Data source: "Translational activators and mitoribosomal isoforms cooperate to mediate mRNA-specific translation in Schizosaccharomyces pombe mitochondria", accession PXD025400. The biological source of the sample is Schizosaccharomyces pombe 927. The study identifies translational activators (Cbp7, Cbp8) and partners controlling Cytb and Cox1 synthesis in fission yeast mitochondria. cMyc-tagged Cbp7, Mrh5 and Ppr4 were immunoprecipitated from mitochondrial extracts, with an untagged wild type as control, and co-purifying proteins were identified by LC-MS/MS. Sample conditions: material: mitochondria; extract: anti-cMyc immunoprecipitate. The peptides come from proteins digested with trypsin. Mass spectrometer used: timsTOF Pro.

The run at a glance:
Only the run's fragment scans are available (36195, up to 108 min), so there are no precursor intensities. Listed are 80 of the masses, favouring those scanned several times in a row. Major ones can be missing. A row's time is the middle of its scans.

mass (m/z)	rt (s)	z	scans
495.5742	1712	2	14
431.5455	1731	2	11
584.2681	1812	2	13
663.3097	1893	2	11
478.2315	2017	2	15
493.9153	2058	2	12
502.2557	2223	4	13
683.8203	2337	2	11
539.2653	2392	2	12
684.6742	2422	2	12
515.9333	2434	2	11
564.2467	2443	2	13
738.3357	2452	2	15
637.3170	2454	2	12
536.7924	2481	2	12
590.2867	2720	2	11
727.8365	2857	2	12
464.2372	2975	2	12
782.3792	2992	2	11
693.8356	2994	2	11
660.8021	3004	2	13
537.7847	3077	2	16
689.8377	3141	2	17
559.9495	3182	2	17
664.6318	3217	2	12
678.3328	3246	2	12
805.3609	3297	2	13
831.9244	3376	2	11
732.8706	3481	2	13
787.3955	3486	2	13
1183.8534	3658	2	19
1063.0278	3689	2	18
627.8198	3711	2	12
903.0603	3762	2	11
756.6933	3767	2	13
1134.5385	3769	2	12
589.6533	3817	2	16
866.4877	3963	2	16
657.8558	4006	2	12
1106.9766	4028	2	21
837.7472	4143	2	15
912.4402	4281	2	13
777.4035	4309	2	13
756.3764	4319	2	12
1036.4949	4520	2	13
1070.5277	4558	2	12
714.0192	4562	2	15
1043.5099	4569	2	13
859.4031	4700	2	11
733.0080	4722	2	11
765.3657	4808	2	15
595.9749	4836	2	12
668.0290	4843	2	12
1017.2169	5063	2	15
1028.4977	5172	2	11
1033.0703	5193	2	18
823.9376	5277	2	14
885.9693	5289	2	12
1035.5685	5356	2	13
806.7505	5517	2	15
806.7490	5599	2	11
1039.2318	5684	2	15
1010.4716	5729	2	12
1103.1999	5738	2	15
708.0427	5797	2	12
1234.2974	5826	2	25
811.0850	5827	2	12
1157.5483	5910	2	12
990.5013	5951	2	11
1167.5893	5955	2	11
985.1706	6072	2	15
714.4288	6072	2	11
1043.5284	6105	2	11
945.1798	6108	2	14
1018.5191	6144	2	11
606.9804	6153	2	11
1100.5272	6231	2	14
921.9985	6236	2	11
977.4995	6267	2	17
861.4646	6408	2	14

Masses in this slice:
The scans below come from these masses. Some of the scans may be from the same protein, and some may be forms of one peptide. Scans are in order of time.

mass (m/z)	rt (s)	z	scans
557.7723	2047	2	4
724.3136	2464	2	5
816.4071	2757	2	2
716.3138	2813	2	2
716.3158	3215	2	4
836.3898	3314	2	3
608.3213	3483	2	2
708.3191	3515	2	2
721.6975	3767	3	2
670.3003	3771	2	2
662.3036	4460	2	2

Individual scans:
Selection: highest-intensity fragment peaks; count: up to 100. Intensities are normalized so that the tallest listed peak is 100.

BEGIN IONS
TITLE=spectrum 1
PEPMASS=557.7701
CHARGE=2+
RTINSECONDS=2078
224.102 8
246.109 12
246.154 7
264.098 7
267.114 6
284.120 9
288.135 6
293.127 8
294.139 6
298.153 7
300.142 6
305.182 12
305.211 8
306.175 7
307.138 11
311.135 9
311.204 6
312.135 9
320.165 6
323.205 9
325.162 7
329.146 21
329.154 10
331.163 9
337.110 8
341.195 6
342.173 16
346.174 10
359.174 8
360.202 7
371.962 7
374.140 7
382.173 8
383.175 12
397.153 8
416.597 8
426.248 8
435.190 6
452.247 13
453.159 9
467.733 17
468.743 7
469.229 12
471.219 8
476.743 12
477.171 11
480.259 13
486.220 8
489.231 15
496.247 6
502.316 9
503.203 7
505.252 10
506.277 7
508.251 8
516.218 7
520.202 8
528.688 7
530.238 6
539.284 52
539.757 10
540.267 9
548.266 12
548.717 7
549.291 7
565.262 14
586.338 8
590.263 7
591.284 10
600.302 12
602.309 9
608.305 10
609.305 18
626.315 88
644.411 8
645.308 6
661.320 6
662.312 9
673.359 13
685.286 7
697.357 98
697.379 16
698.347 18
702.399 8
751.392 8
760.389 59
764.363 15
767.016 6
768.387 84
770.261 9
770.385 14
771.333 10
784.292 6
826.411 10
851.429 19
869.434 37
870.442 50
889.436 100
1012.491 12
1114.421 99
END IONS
Proposed sequence: SGTTAASSFTGK (99%)
Ions assigned: y7 697.357, y6 626.315, y8 768.387, y5 539.284, y9 869.434, b4-H2O 329.146, y9-H2O 851.429, b6 489.231, y4 452.247, b3 246.109, y10-H2O++ 476.743, y3 305.182, y11-H2O++ 505.252, y6-H2O 608.305, int(GTTA) 331.163, b6-H2O 471.219

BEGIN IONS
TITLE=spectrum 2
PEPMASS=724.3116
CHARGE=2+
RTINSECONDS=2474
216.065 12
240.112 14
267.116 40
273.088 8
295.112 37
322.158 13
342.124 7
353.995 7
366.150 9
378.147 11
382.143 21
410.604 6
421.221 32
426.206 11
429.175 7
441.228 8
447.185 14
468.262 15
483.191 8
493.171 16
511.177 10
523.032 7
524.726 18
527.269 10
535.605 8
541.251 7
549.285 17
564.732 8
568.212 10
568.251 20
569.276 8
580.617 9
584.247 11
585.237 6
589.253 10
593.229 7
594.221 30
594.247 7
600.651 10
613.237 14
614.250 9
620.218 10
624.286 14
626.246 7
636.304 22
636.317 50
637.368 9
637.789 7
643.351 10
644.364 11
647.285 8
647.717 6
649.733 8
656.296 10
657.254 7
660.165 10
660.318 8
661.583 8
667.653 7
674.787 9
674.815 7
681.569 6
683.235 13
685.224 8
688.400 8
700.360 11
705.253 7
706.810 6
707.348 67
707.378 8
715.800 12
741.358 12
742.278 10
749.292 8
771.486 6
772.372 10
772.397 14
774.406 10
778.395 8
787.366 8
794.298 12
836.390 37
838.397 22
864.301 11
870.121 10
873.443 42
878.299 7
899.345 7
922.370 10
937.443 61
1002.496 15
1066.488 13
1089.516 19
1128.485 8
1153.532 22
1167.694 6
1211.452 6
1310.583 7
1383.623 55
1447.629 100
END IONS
Proposed sequence: M[+15.9949]FSETEASQVM[+15.9949]R (99%)
Ions assigned: precursor 1447.629, y6 707.348, y8 937.443, y5 636.317, y8-CH4SO 873.443, a2 267.116, y7 836.390, b2 295.112, y3 421.221, b5-H2O 594.221, y10 1153.532, b3 382.143, y10-H2O++ 568.251, y10-CH4SO 1089.516, y4 549.285, b4-H2O 493.171, b4-CH4SO 447.185, y7-CH4SO 772.397, y9 1066.488, y2 322.158, b7-H2O 794.298, precursor-NH3++ 715.800, y6-CH4SO 643.351, b4 511.177, a4 483.191, b8 899.345

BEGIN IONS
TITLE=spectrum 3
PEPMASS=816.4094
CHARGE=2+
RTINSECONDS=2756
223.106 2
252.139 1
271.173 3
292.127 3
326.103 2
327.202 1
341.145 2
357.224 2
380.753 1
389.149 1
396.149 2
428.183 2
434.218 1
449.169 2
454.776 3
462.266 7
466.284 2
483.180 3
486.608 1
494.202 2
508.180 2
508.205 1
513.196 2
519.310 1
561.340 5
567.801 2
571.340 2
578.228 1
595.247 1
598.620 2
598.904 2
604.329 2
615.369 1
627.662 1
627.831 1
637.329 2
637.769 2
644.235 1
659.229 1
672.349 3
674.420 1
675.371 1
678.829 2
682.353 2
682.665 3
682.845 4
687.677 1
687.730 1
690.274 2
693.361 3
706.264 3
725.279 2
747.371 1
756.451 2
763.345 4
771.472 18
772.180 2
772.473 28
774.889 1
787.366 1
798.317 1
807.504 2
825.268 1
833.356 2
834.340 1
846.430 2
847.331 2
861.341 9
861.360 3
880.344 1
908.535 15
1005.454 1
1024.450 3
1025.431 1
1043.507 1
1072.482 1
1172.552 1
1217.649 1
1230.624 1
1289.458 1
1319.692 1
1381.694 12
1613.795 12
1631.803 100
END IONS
Proposed sequence: SYQESEHPIVSSIR (99%)
Ions assigned: precursor 1631.803, y7 771.472, y8 908.535, y12 1381.694, b7 861.341, y4 462.266, y5 561.340, y12-NH3++ 682.845, y2-NH3 271.173, b6-H2O 706.264, y8++ 454.776, y3-H2O 357.224, a2 223.106, y12-H2O++ 682.353, y6 674.420, b5 595.247, b4 508.205

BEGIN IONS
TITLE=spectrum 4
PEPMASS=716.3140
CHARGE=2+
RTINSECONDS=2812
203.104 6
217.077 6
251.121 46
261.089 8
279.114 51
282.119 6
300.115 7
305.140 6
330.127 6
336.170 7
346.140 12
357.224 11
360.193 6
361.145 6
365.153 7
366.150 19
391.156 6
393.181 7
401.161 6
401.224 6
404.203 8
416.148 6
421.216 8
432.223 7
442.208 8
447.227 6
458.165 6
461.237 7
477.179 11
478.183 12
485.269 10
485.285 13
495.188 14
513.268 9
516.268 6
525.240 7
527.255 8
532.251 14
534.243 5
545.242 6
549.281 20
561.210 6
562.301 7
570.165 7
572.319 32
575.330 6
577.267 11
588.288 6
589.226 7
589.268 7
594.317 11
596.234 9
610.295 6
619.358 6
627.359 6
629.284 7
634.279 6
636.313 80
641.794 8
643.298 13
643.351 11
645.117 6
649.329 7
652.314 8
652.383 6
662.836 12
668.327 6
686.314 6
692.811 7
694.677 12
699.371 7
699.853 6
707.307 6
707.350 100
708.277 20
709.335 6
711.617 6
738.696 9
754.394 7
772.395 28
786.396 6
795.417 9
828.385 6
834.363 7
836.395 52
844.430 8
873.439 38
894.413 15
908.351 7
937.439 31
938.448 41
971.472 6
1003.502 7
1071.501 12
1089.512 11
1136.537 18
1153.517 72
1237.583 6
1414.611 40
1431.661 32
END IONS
Compared with scan 2, this peptide measures about 16.00 Da lighter. Recurring here: scan 2's y3, y4, y5, y6, y7, y8 and y10. Moved by the same mass: that scan's b2 to 279.114, b3 to 366.150, b4 to 495.188.
Proposed sequence: MFSETEASQVM[+15.9949]R (99%)
Ions assigned: y6 707.350, y5 636.313, y10 1153.517, y7 836.395, b2 279.114, a2 251.121, y8-CH4SO 873.439, y5-CH4SO 572.319, y8 937.439, y7-CH4SO 772.395, y4 549.281, b3 366.150, y4-NH3 532.251, b4 495.188, y4-CH4SO 485.285, b4-H2O 477.179, y6-CH4SO 643.351, y10-CH4SO 1089.512, y10++ 577.267, y3-CH4SO 357.224, b5 596.234, y3 421.216, y11-H2O++ 641.794, y3-NH3 404.203, y9-NH3++ 525.240, precursor-H2O++ 707.307

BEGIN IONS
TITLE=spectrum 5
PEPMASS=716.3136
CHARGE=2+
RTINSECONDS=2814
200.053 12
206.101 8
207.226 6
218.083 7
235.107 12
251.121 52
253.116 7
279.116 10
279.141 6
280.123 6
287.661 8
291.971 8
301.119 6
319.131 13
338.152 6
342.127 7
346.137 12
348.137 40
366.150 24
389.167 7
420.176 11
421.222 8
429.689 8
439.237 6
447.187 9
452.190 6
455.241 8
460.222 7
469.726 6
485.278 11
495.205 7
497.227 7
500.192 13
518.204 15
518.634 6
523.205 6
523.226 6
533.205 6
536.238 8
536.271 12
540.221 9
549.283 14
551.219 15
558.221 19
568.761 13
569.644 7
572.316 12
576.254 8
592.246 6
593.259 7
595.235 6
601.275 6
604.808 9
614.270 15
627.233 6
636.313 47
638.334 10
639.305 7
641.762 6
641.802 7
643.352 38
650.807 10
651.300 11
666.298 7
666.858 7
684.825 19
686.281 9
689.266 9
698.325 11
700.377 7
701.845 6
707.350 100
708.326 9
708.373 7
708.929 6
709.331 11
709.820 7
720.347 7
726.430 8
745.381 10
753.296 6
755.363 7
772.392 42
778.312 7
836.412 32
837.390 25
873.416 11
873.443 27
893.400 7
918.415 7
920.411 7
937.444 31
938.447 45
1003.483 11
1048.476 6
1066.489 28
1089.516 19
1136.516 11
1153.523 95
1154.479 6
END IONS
Same precursor as scan 4 and at about the same time. The peaks in common include scan 4's b2, b3, y3, y4, y5, y6, y8 and y10.
Proposed sequence: MFSETEASQVM[+15.9949]R (99%)
Ions assigned: y6 707.350, y10 1153.523, a2 251.121, y5 636.313, y7-CH4SO 772.392, b3-H2O 348.137, y6-CH4SO 643.352, y8 937.444, y9 1066.489, y8-CH4SO 873.443, b3 366.150, y10-CH4SO 1089.516, y4 549.283, y5-CH4SO 572.316, b2 279.116, y11++ 650.807, y3 421.222, int(TEAS) 389.167, b7-H2O 778.312, y11-H2O++ 641.802, y8-H2O++ 460.222, y8-NH3 920.411, a3 338.152, y9-H2O 1048.476

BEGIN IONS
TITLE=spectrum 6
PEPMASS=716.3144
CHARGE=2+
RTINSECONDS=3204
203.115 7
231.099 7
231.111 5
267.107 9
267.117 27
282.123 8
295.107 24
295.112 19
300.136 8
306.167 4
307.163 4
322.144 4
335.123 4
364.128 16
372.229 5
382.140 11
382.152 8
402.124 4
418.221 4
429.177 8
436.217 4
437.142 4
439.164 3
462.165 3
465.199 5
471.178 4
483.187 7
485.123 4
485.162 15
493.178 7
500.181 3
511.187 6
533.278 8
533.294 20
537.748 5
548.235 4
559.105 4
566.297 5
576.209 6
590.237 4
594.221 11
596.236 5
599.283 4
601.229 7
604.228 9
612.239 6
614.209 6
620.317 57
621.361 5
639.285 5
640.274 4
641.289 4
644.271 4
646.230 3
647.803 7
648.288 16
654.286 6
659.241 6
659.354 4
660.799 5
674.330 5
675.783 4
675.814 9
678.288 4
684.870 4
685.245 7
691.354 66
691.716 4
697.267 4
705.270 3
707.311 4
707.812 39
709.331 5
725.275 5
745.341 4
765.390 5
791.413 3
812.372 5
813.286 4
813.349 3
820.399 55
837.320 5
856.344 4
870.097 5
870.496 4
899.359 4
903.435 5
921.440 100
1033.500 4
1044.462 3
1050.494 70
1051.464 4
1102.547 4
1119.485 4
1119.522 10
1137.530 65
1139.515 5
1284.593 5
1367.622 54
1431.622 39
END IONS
Relative to scan 2, this peptide measures about 15.99 Da lighter. Recurring here: scan 2's b2, b3, b4 and b8. Moved by the same mass: scan 2's y4 to 533.294, y5 to 620.317, y6 to 691.354, y7 to 820.399, y8 to 921.440.
Proposed sequence: M[+15.9949]FSETEASQVMR (99%)
Ions assigned: y8 921.440, y9 1050.494, y6 691.354, y10 1137.530, y5 620.317, y7 820.399, precursor-NH3++ 707.812, precursor 1431.622, a2 267.117, y4 533.294, b2 295.112, b3-H2O 364.128, b5-H2O 594.221, b3 382.140, y10-H2O 1119.522, b4-H2O 493.178, int(ET) 231.099, b5 612.239, b4 511.187, y8-H2O 903.435, int(FSET) 465.199, y11 1284.593, b2-CH4SO 231.111, y6-NH3 674.330, b5-CH4SO 548.235, precursor-H2O++ 707.311, b8 899.359

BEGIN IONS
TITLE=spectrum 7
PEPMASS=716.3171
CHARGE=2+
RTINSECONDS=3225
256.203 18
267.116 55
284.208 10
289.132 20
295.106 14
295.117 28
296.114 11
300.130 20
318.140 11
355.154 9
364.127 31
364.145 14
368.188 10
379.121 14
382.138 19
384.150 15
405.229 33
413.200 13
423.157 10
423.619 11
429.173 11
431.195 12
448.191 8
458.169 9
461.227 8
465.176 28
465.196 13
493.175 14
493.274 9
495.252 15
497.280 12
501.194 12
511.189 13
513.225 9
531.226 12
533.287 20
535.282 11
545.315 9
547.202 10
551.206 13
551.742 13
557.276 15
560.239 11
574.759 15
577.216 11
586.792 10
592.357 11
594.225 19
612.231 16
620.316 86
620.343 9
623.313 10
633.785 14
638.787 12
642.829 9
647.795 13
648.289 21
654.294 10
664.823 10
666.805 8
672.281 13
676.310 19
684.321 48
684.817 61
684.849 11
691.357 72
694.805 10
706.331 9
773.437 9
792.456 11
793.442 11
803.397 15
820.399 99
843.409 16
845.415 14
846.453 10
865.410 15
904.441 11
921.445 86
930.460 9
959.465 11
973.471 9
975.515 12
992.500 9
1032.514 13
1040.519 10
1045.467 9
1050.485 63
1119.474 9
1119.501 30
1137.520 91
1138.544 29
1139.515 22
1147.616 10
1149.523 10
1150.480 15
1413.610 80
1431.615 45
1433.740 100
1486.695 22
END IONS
Same precursor as scan 6 and at about the same time. The peaks in common include scan 6's b5, y4, y5, y6, y7, y8, y9 and y10.
Proposed sequence: M[+15.9949]FSETEASQVMR (99%)
Ions assigned: y7 820.399, y10 1137.520, y8 921.445, y5 620.316, y6 691.357, y9 1050.485, precursor-CH4SO++ isotope 684.817, a2 267.116, precursor-CH4SO++ 684.321, precursor 1431.615, y3 405.229, b3-H2O 364.127, y10-H2O 1119.501, y2-NH3 289.132, y4 533.287, b5-H2O 594.225, b3 382.138, b5 612.231, y11-H2O++ 633.785, b2 295.106, b4-H2O 493.175, int(FSET) 465.196, b4 511.189, y8++ 461.227

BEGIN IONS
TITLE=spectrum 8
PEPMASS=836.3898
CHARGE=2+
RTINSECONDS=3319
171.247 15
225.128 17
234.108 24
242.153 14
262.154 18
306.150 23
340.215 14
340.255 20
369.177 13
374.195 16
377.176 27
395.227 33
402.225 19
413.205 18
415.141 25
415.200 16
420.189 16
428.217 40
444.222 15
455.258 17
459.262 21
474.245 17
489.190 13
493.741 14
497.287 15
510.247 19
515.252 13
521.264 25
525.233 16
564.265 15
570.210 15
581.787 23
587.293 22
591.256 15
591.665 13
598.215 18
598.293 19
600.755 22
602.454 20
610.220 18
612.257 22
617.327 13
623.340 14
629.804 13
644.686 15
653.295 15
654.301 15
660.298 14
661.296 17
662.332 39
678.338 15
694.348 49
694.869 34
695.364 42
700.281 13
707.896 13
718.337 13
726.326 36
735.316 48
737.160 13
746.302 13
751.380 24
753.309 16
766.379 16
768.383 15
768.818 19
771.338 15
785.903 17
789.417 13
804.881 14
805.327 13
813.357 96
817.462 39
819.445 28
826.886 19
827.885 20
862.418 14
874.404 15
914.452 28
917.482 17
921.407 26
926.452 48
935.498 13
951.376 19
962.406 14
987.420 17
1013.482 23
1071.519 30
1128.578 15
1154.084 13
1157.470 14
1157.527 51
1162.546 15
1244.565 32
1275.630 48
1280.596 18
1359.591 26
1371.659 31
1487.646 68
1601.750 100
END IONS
Proposed sequence: ALQDSSGSLSESDTFK (99%)
Ions assigned: y7 813.357, y14 1487.646, y11 1157.527, y8 926.452, y14-H2O++ 735.316, b4 428.217, y6 726.326, y3 395.227, y12 1244.565, y13 1359.591, y9 1013.482, precursor-NH3++ 827.885, y4 510.247, b5 515.252

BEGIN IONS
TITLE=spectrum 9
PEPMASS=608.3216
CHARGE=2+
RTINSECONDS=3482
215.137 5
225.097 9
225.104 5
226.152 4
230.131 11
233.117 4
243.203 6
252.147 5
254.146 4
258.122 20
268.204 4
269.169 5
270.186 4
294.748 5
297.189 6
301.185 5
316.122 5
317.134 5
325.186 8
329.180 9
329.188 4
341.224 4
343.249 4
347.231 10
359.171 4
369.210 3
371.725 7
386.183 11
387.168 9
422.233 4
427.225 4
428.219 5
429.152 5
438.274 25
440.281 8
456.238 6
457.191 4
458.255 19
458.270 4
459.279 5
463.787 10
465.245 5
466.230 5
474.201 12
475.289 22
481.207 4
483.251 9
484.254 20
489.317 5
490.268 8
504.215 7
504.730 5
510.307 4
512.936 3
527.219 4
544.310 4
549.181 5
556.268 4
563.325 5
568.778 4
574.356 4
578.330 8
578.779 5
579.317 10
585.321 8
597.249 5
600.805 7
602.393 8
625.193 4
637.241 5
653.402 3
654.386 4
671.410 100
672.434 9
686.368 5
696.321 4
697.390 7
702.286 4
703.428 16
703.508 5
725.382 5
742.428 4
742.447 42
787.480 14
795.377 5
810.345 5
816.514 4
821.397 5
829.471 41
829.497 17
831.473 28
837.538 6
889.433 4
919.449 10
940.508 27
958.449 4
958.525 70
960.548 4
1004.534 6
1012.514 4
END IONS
Proposed sequence: AWESAPVQLSK (99%)
Ions assigned: y6 671.410, y9 958.525, y7 742.447, y8 829.471, y9-H2O 940.508, int(PVQL) 438.274, y4 475.289, b2 258.122, y4-NH3 458.255, b4 474.201, a2 230.131, y3 347.231, b3 387.168, int(QLS) 329.180, int(PVQ) 325.186, y7++ 371.725, y5 574.356, y6-NH3 654.386, a3 359.171, b5-H2O 527.219, y6-H2O 653.402

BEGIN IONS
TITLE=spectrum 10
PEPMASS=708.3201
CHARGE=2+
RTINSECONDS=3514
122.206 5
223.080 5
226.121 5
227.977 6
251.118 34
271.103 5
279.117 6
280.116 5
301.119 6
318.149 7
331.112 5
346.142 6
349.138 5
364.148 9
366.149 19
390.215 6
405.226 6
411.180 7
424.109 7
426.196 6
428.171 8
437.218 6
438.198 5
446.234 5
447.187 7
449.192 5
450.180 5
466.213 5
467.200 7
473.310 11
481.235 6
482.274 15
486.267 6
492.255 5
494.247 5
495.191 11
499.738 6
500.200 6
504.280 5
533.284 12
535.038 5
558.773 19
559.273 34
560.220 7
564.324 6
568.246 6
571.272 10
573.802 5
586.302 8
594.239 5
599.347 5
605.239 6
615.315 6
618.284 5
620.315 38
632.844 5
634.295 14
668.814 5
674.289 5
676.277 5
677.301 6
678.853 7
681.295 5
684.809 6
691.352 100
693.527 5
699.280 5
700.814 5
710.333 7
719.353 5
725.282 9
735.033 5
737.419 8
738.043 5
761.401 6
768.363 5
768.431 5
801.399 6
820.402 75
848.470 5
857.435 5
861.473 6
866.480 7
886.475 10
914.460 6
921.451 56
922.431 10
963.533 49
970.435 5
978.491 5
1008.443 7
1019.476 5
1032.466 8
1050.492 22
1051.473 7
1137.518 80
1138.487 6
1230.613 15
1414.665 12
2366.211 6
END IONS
Relative to scan 5, the neutral mass is about 15.99 Da lighter. Shared peaks include scan 5's b2 and b3. Shifted by that mass: that scan's y3 to 405.226, y4 to 533.284, y5 to 620.315, y6 to 691.352, y8 to 921.451.
Proposed sequence: MFSETEASQVMR (99%)
Ions assigned: y6 691.352, y10 1137.518, y7 820.402, y8 921.451, y5 620.315, a2 251.118, y9 1050.492, b3 366.149, y11-NH3++ 634.295, y4 533.284, b4 495.191, b6 725.282, int(FSE) 364.148, y9-H2O 1032.466, a4 467.200, y3 405.226, b2 279.117, int(FSE-H2O) 346.142

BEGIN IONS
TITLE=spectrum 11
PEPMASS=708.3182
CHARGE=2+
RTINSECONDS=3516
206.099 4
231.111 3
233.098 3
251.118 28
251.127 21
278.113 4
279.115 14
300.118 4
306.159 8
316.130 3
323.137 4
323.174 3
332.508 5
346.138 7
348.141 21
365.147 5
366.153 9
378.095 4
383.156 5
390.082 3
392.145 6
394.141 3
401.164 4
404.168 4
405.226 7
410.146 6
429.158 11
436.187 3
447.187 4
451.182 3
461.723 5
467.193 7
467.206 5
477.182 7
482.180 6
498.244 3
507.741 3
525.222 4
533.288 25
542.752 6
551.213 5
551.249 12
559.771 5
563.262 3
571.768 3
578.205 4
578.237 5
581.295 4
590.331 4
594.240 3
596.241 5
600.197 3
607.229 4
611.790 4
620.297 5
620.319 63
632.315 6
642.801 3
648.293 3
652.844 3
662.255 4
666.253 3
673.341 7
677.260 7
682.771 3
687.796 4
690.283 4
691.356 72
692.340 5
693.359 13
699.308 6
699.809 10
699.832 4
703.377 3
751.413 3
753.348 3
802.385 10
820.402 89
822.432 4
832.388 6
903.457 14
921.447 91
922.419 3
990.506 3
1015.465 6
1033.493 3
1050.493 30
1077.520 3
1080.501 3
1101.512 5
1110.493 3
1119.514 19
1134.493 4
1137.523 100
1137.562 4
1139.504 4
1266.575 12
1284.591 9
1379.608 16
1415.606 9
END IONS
The same precursor as scan 10 and at about the same time. Shared peaks include scan 10's y3, y4, y5, y6, y7, y8, y9 and y10.
Proposed sequence: MFSETEASQVMR (99%)
Ions assigned: y10 1137.523, y8 921.447, y7 820.402, y6 691.356, y5 620.319, y9 1050.493, a2 251.118, y4 533.288, b3-H2O 348.141, y10-H2O 1119.514, b2 279.115, y11-H2O 1266.575, y7-H2O 802.385, precursor-NH3++ 699.809, y11 1284.591, b3 366.153, y2 306.159, b4-H2O 477.182, y6-H2O 673.341, y3 405.226, precursor-H2O++ 699.308, b5 596.241, y11++ 642.801, b10 1110.493

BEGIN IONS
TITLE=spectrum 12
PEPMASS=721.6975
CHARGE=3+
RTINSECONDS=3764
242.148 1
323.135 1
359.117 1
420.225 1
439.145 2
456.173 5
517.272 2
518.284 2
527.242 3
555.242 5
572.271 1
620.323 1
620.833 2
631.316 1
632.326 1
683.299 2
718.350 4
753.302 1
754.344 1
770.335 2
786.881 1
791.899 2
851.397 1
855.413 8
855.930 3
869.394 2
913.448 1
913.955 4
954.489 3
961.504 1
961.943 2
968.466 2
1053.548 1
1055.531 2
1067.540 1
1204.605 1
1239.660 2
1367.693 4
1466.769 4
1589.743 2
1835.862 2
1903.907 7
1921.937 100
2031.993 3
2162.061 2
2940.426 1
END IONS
Proposed sequence: IQPNEDVQSVVVHSNPSWK (99%)
Ions assigned: y17 1921.937, y7 855.413, y17-H2O 1903.907, int(PNED) 456.173, int(PNEDV) 555.242, y13 1466.769, y12 1367.693, y6 718.350, y18-H2O 2031.993, y15++ 855.930, y8 954.489, int(PNEDVQ) 683.299, y4 517.272, y11 1239.660, b2 242.148, y3 420.225, y5 631.316, y11++ 620.323, y9 1053.548, int(NED) 359.117

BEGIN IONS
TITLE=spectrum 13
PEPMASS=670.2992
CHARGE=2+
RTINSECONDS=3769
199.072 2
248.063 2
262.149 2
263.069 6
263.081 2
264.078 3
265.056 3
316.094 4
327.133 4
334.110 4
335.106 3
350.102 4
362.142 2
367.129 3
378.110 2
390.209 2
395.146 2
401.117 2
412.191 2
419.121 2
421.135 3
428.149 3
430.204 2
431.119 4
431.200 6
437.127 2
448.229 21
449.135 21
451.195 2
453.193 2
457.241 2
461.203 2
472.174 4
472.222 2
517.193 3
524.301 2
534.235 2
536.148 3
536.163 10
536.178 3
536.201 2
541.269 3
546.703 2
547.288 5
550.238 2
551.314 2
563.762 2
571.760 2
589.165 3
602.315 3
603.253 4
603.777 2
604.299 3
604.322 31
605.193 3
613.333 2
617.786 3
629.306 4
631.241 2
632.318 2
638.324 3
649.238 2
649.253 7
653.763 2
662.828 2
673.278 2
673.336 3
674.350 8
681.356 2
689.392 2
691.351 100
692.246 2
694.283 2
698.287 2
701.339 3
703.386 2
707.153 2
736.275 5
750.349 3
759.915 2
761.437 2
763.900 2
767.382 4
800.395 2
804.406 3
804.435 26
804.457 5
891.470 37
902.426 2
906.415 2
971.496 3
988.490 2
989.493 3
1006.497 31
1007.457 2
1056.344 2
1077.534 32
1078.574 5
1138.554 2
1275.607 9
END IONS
Proposed sequence: DM[+15.9949]ADSISGVWSR (99%)
Ions assigned: y6 691.351, y8 891.470, y10 1077.534, y9 1006.497, y5 604.322, y7 804.435, y3 448.229, b4 449.135, b5 536.163, b6 649.253, y3-NH3 431.200, b2 263.069, b7 736.275, b4-H2O 431.119, b3 334.110, b3-H2O 316.094, y6-H2O 673.336, y9-H2O 988.490, y2 262.149, b6-H2O 631.241, b2-CH4SO 199.072, y11-H2O++ 603.777

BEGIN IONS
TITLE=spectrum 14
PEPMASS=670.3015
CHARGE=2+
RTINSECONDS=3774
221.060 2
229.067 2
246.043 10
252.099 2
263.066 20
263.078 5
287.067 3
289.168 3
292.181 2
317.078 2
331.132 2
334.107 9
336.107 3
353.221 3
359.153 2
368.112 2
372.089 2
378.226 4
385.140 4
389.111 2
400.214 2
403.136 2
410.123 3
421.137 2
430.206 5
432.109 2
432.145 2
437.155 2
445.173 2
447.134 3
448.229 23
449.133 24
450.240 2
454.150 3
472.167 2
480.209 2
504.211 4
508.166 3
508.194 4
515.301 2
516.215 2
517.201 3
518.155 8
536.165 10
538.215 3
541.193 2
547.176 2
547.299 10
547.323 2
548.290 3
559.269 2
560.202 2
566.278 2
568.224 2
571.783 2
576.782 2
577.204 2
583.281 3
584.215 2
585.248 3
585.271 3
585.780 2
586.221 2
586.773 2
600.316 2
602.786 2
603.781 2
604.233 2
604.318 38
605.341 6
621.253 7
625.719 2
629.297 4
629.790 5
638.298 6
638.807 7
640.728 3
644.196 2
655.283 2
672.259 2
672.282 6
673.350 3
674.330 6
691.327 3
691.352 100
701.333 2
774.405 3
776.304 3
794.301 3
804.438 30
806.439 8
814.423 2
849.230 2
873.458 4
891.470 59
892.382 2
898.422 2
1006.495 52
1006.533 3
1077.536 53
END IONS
Same precursor as scan 13 and at about the same time. The peaks in common include that scan's b5, y3, y5, y6, y7, y8, y9 and y10.
Proposed sequence: DM[+15.9949]ADSISGVWSR (99%)
Ions assigned: y6 691.352, y8 891.470, y10 1077.536, y9 1006.495, y5 604.318, y7 804.438, b4 449.133, y3 448.229, b2 263.066, b5 536.165, y4 547.299, b3 334.107, b5-H2O 518.155, precursor-CH4SO++ 638.298, y6-NH3 674.330, b7-CH4SO 672.282, int(SGVW) 430.206, y8-H2O 873.458, b6-CH4SO 585.248, y11-H2O++ 603.781, b9 892.382, a4 421.137, b5-CH4SO 472.167

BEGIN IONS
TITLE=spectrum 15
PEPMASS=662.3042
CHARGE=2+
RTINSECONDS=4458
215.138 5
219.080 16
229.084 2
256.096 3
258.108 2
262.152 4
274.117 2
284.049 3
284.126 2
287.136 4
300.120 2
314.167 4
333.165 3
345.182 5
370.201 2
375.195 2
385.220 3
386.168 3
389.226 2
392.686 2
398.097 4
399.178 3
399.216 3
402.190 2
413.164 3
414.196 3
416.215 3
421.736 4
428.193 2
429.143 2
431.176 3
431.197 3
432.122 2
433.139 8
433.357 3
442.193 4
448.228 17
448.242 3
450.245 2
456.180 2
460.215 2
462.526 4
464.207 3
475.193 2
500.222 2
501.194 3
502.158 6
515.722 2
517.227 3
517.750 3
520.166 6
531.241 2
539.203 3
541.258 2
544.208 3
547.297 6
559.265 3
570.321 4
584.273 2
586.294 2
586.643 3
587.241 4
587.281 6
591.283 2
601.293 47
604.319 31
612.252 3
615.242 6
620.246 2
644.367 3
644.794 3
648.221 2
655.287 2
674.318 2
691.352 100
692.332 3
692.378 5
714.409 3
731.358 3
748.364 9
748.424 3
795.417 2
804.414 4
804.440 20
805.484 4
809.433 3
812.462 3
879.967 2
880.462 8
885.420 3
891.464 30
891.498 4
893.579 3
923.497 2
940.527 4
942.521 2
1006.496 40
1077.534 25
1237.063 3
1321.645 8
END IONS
Against scan 13, the neutral mass is about 15.99 Da lighter. Shared peaks include scan 13's y2, y3, y5, y6, y7, y8, y9 and y10. Shifted by that mass: scan 13's b4 to 433.139, b5 to 520.166.
Proposed sequence: DMADSISGVWSR (99%)
Ions assigned: y6 691.352, y9 1006.496, y5 604.319, y8 891.464, y10 1077.534, y7 804.440, y3 448.228, a2 219.080, b4 433.139, b6-H2O 615.242, b5 520.166, y4 547.297, b5-H2O 502.158, y2 262.152, y3-NH3 431.197, int(WS) 274.117, y6-NH3 674.318

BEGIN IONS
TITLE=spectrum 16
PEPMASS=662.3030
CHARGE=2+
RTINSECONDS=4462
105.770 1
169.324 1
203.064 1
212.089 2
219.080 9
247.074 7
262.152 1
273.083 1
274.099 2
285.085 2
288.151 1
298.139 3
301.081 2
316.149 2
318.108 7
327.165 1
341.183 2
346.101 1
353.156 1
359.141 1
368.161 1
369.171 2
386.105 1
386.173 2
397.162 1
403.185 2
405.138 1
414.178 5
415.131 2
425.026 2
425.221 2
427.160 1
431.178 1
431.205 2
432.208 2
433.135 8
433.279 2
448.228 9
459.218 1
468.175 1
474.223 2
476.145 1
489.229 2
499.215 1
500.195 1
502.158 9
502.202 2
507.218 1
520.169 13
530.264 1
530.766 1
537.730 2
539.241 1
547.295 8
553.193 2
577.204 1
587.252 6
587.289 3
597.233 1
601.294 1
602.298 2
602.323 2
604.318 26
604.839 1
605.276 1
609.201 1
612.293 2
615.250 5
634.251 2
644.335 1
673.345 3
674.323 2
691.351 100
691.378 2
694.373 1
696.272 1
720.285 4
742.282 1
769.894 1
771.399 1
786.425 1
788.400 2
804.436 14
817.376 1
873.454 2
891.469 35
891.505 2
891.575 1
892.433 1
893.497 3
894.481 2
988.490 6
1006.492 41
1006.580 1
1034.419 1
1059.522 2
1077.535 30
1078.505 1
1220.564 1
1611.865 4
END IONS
The same precursor as scan 15 and at about the same time. Shared peaks include that scan's y3, y4, y5, y6, y7, y8, y9 and y10.
Proposed sequence: DMADSISGVWSR (99%)
Ions assigned: y6 691.351, y9 1006.492, y8 891.469, y10 1077.535, y5 604.318, y7 804.436, b5 520.169, y3 448.228, a2 219.080, b5-H2O 502.158, b4 433.135, y4 547.295, b2 247.074, b3 318.108, y9-H2O 988.490, b6-H2O 615.250, b7 720.285, int(DSI-H2O) 298.139, y6-H2O 673.345, y5-NH3 587.289, y6-NH3 674.323, b4-H2O 415.131, y10-H2O 1059.522, y8-H2O 873.454, y3-NH3 431.205, int(DSI) 316.149, y2 262.152, y7-H2O 786.425, int(DS) 203.064, y4-NH3 530.264

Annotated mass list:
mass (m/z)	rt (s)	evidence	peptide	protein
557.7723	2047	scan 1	SGTTAASSFTGK	tim44
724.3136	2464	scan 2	M[+15.9949]FSETEASQVM[+15.9949]R	tim44
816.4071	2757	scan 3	SYQESEHPIVSSIR	tim44
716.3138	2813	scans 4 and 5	MFSETEASQVM[+15.9949]R	tim44
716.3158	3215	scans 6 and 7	M[+15.9949]FSETEASQVMR	tim44
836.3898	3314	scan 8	ALQDSSGSLSESDTFK	tim44
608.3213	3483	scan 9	AWESAPVQLSK	tim44
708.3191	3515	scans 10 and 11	MFSETEASQVMR	tim44
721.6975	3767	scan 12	IQPNEDVQSVVVHSNPSWK	tim44
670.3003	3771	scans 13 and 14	DM[+15.9949]ADSISGVWSR	tim44
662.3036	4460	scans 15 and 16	DMADSISGVWSR	tim44

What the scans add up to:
- Scans 1, 2, 3, 4, 5, 6, 7, 8, 9, 10, 11, 12, 13, 14, 15 and 16: 7 peptides of Mitochondrial import inner membrane translocase subunit tim44 (tim44, O60084). These scans cover residues 59-74, 85-96, 112-122, 194-212 and 234-271 of its 427 residues.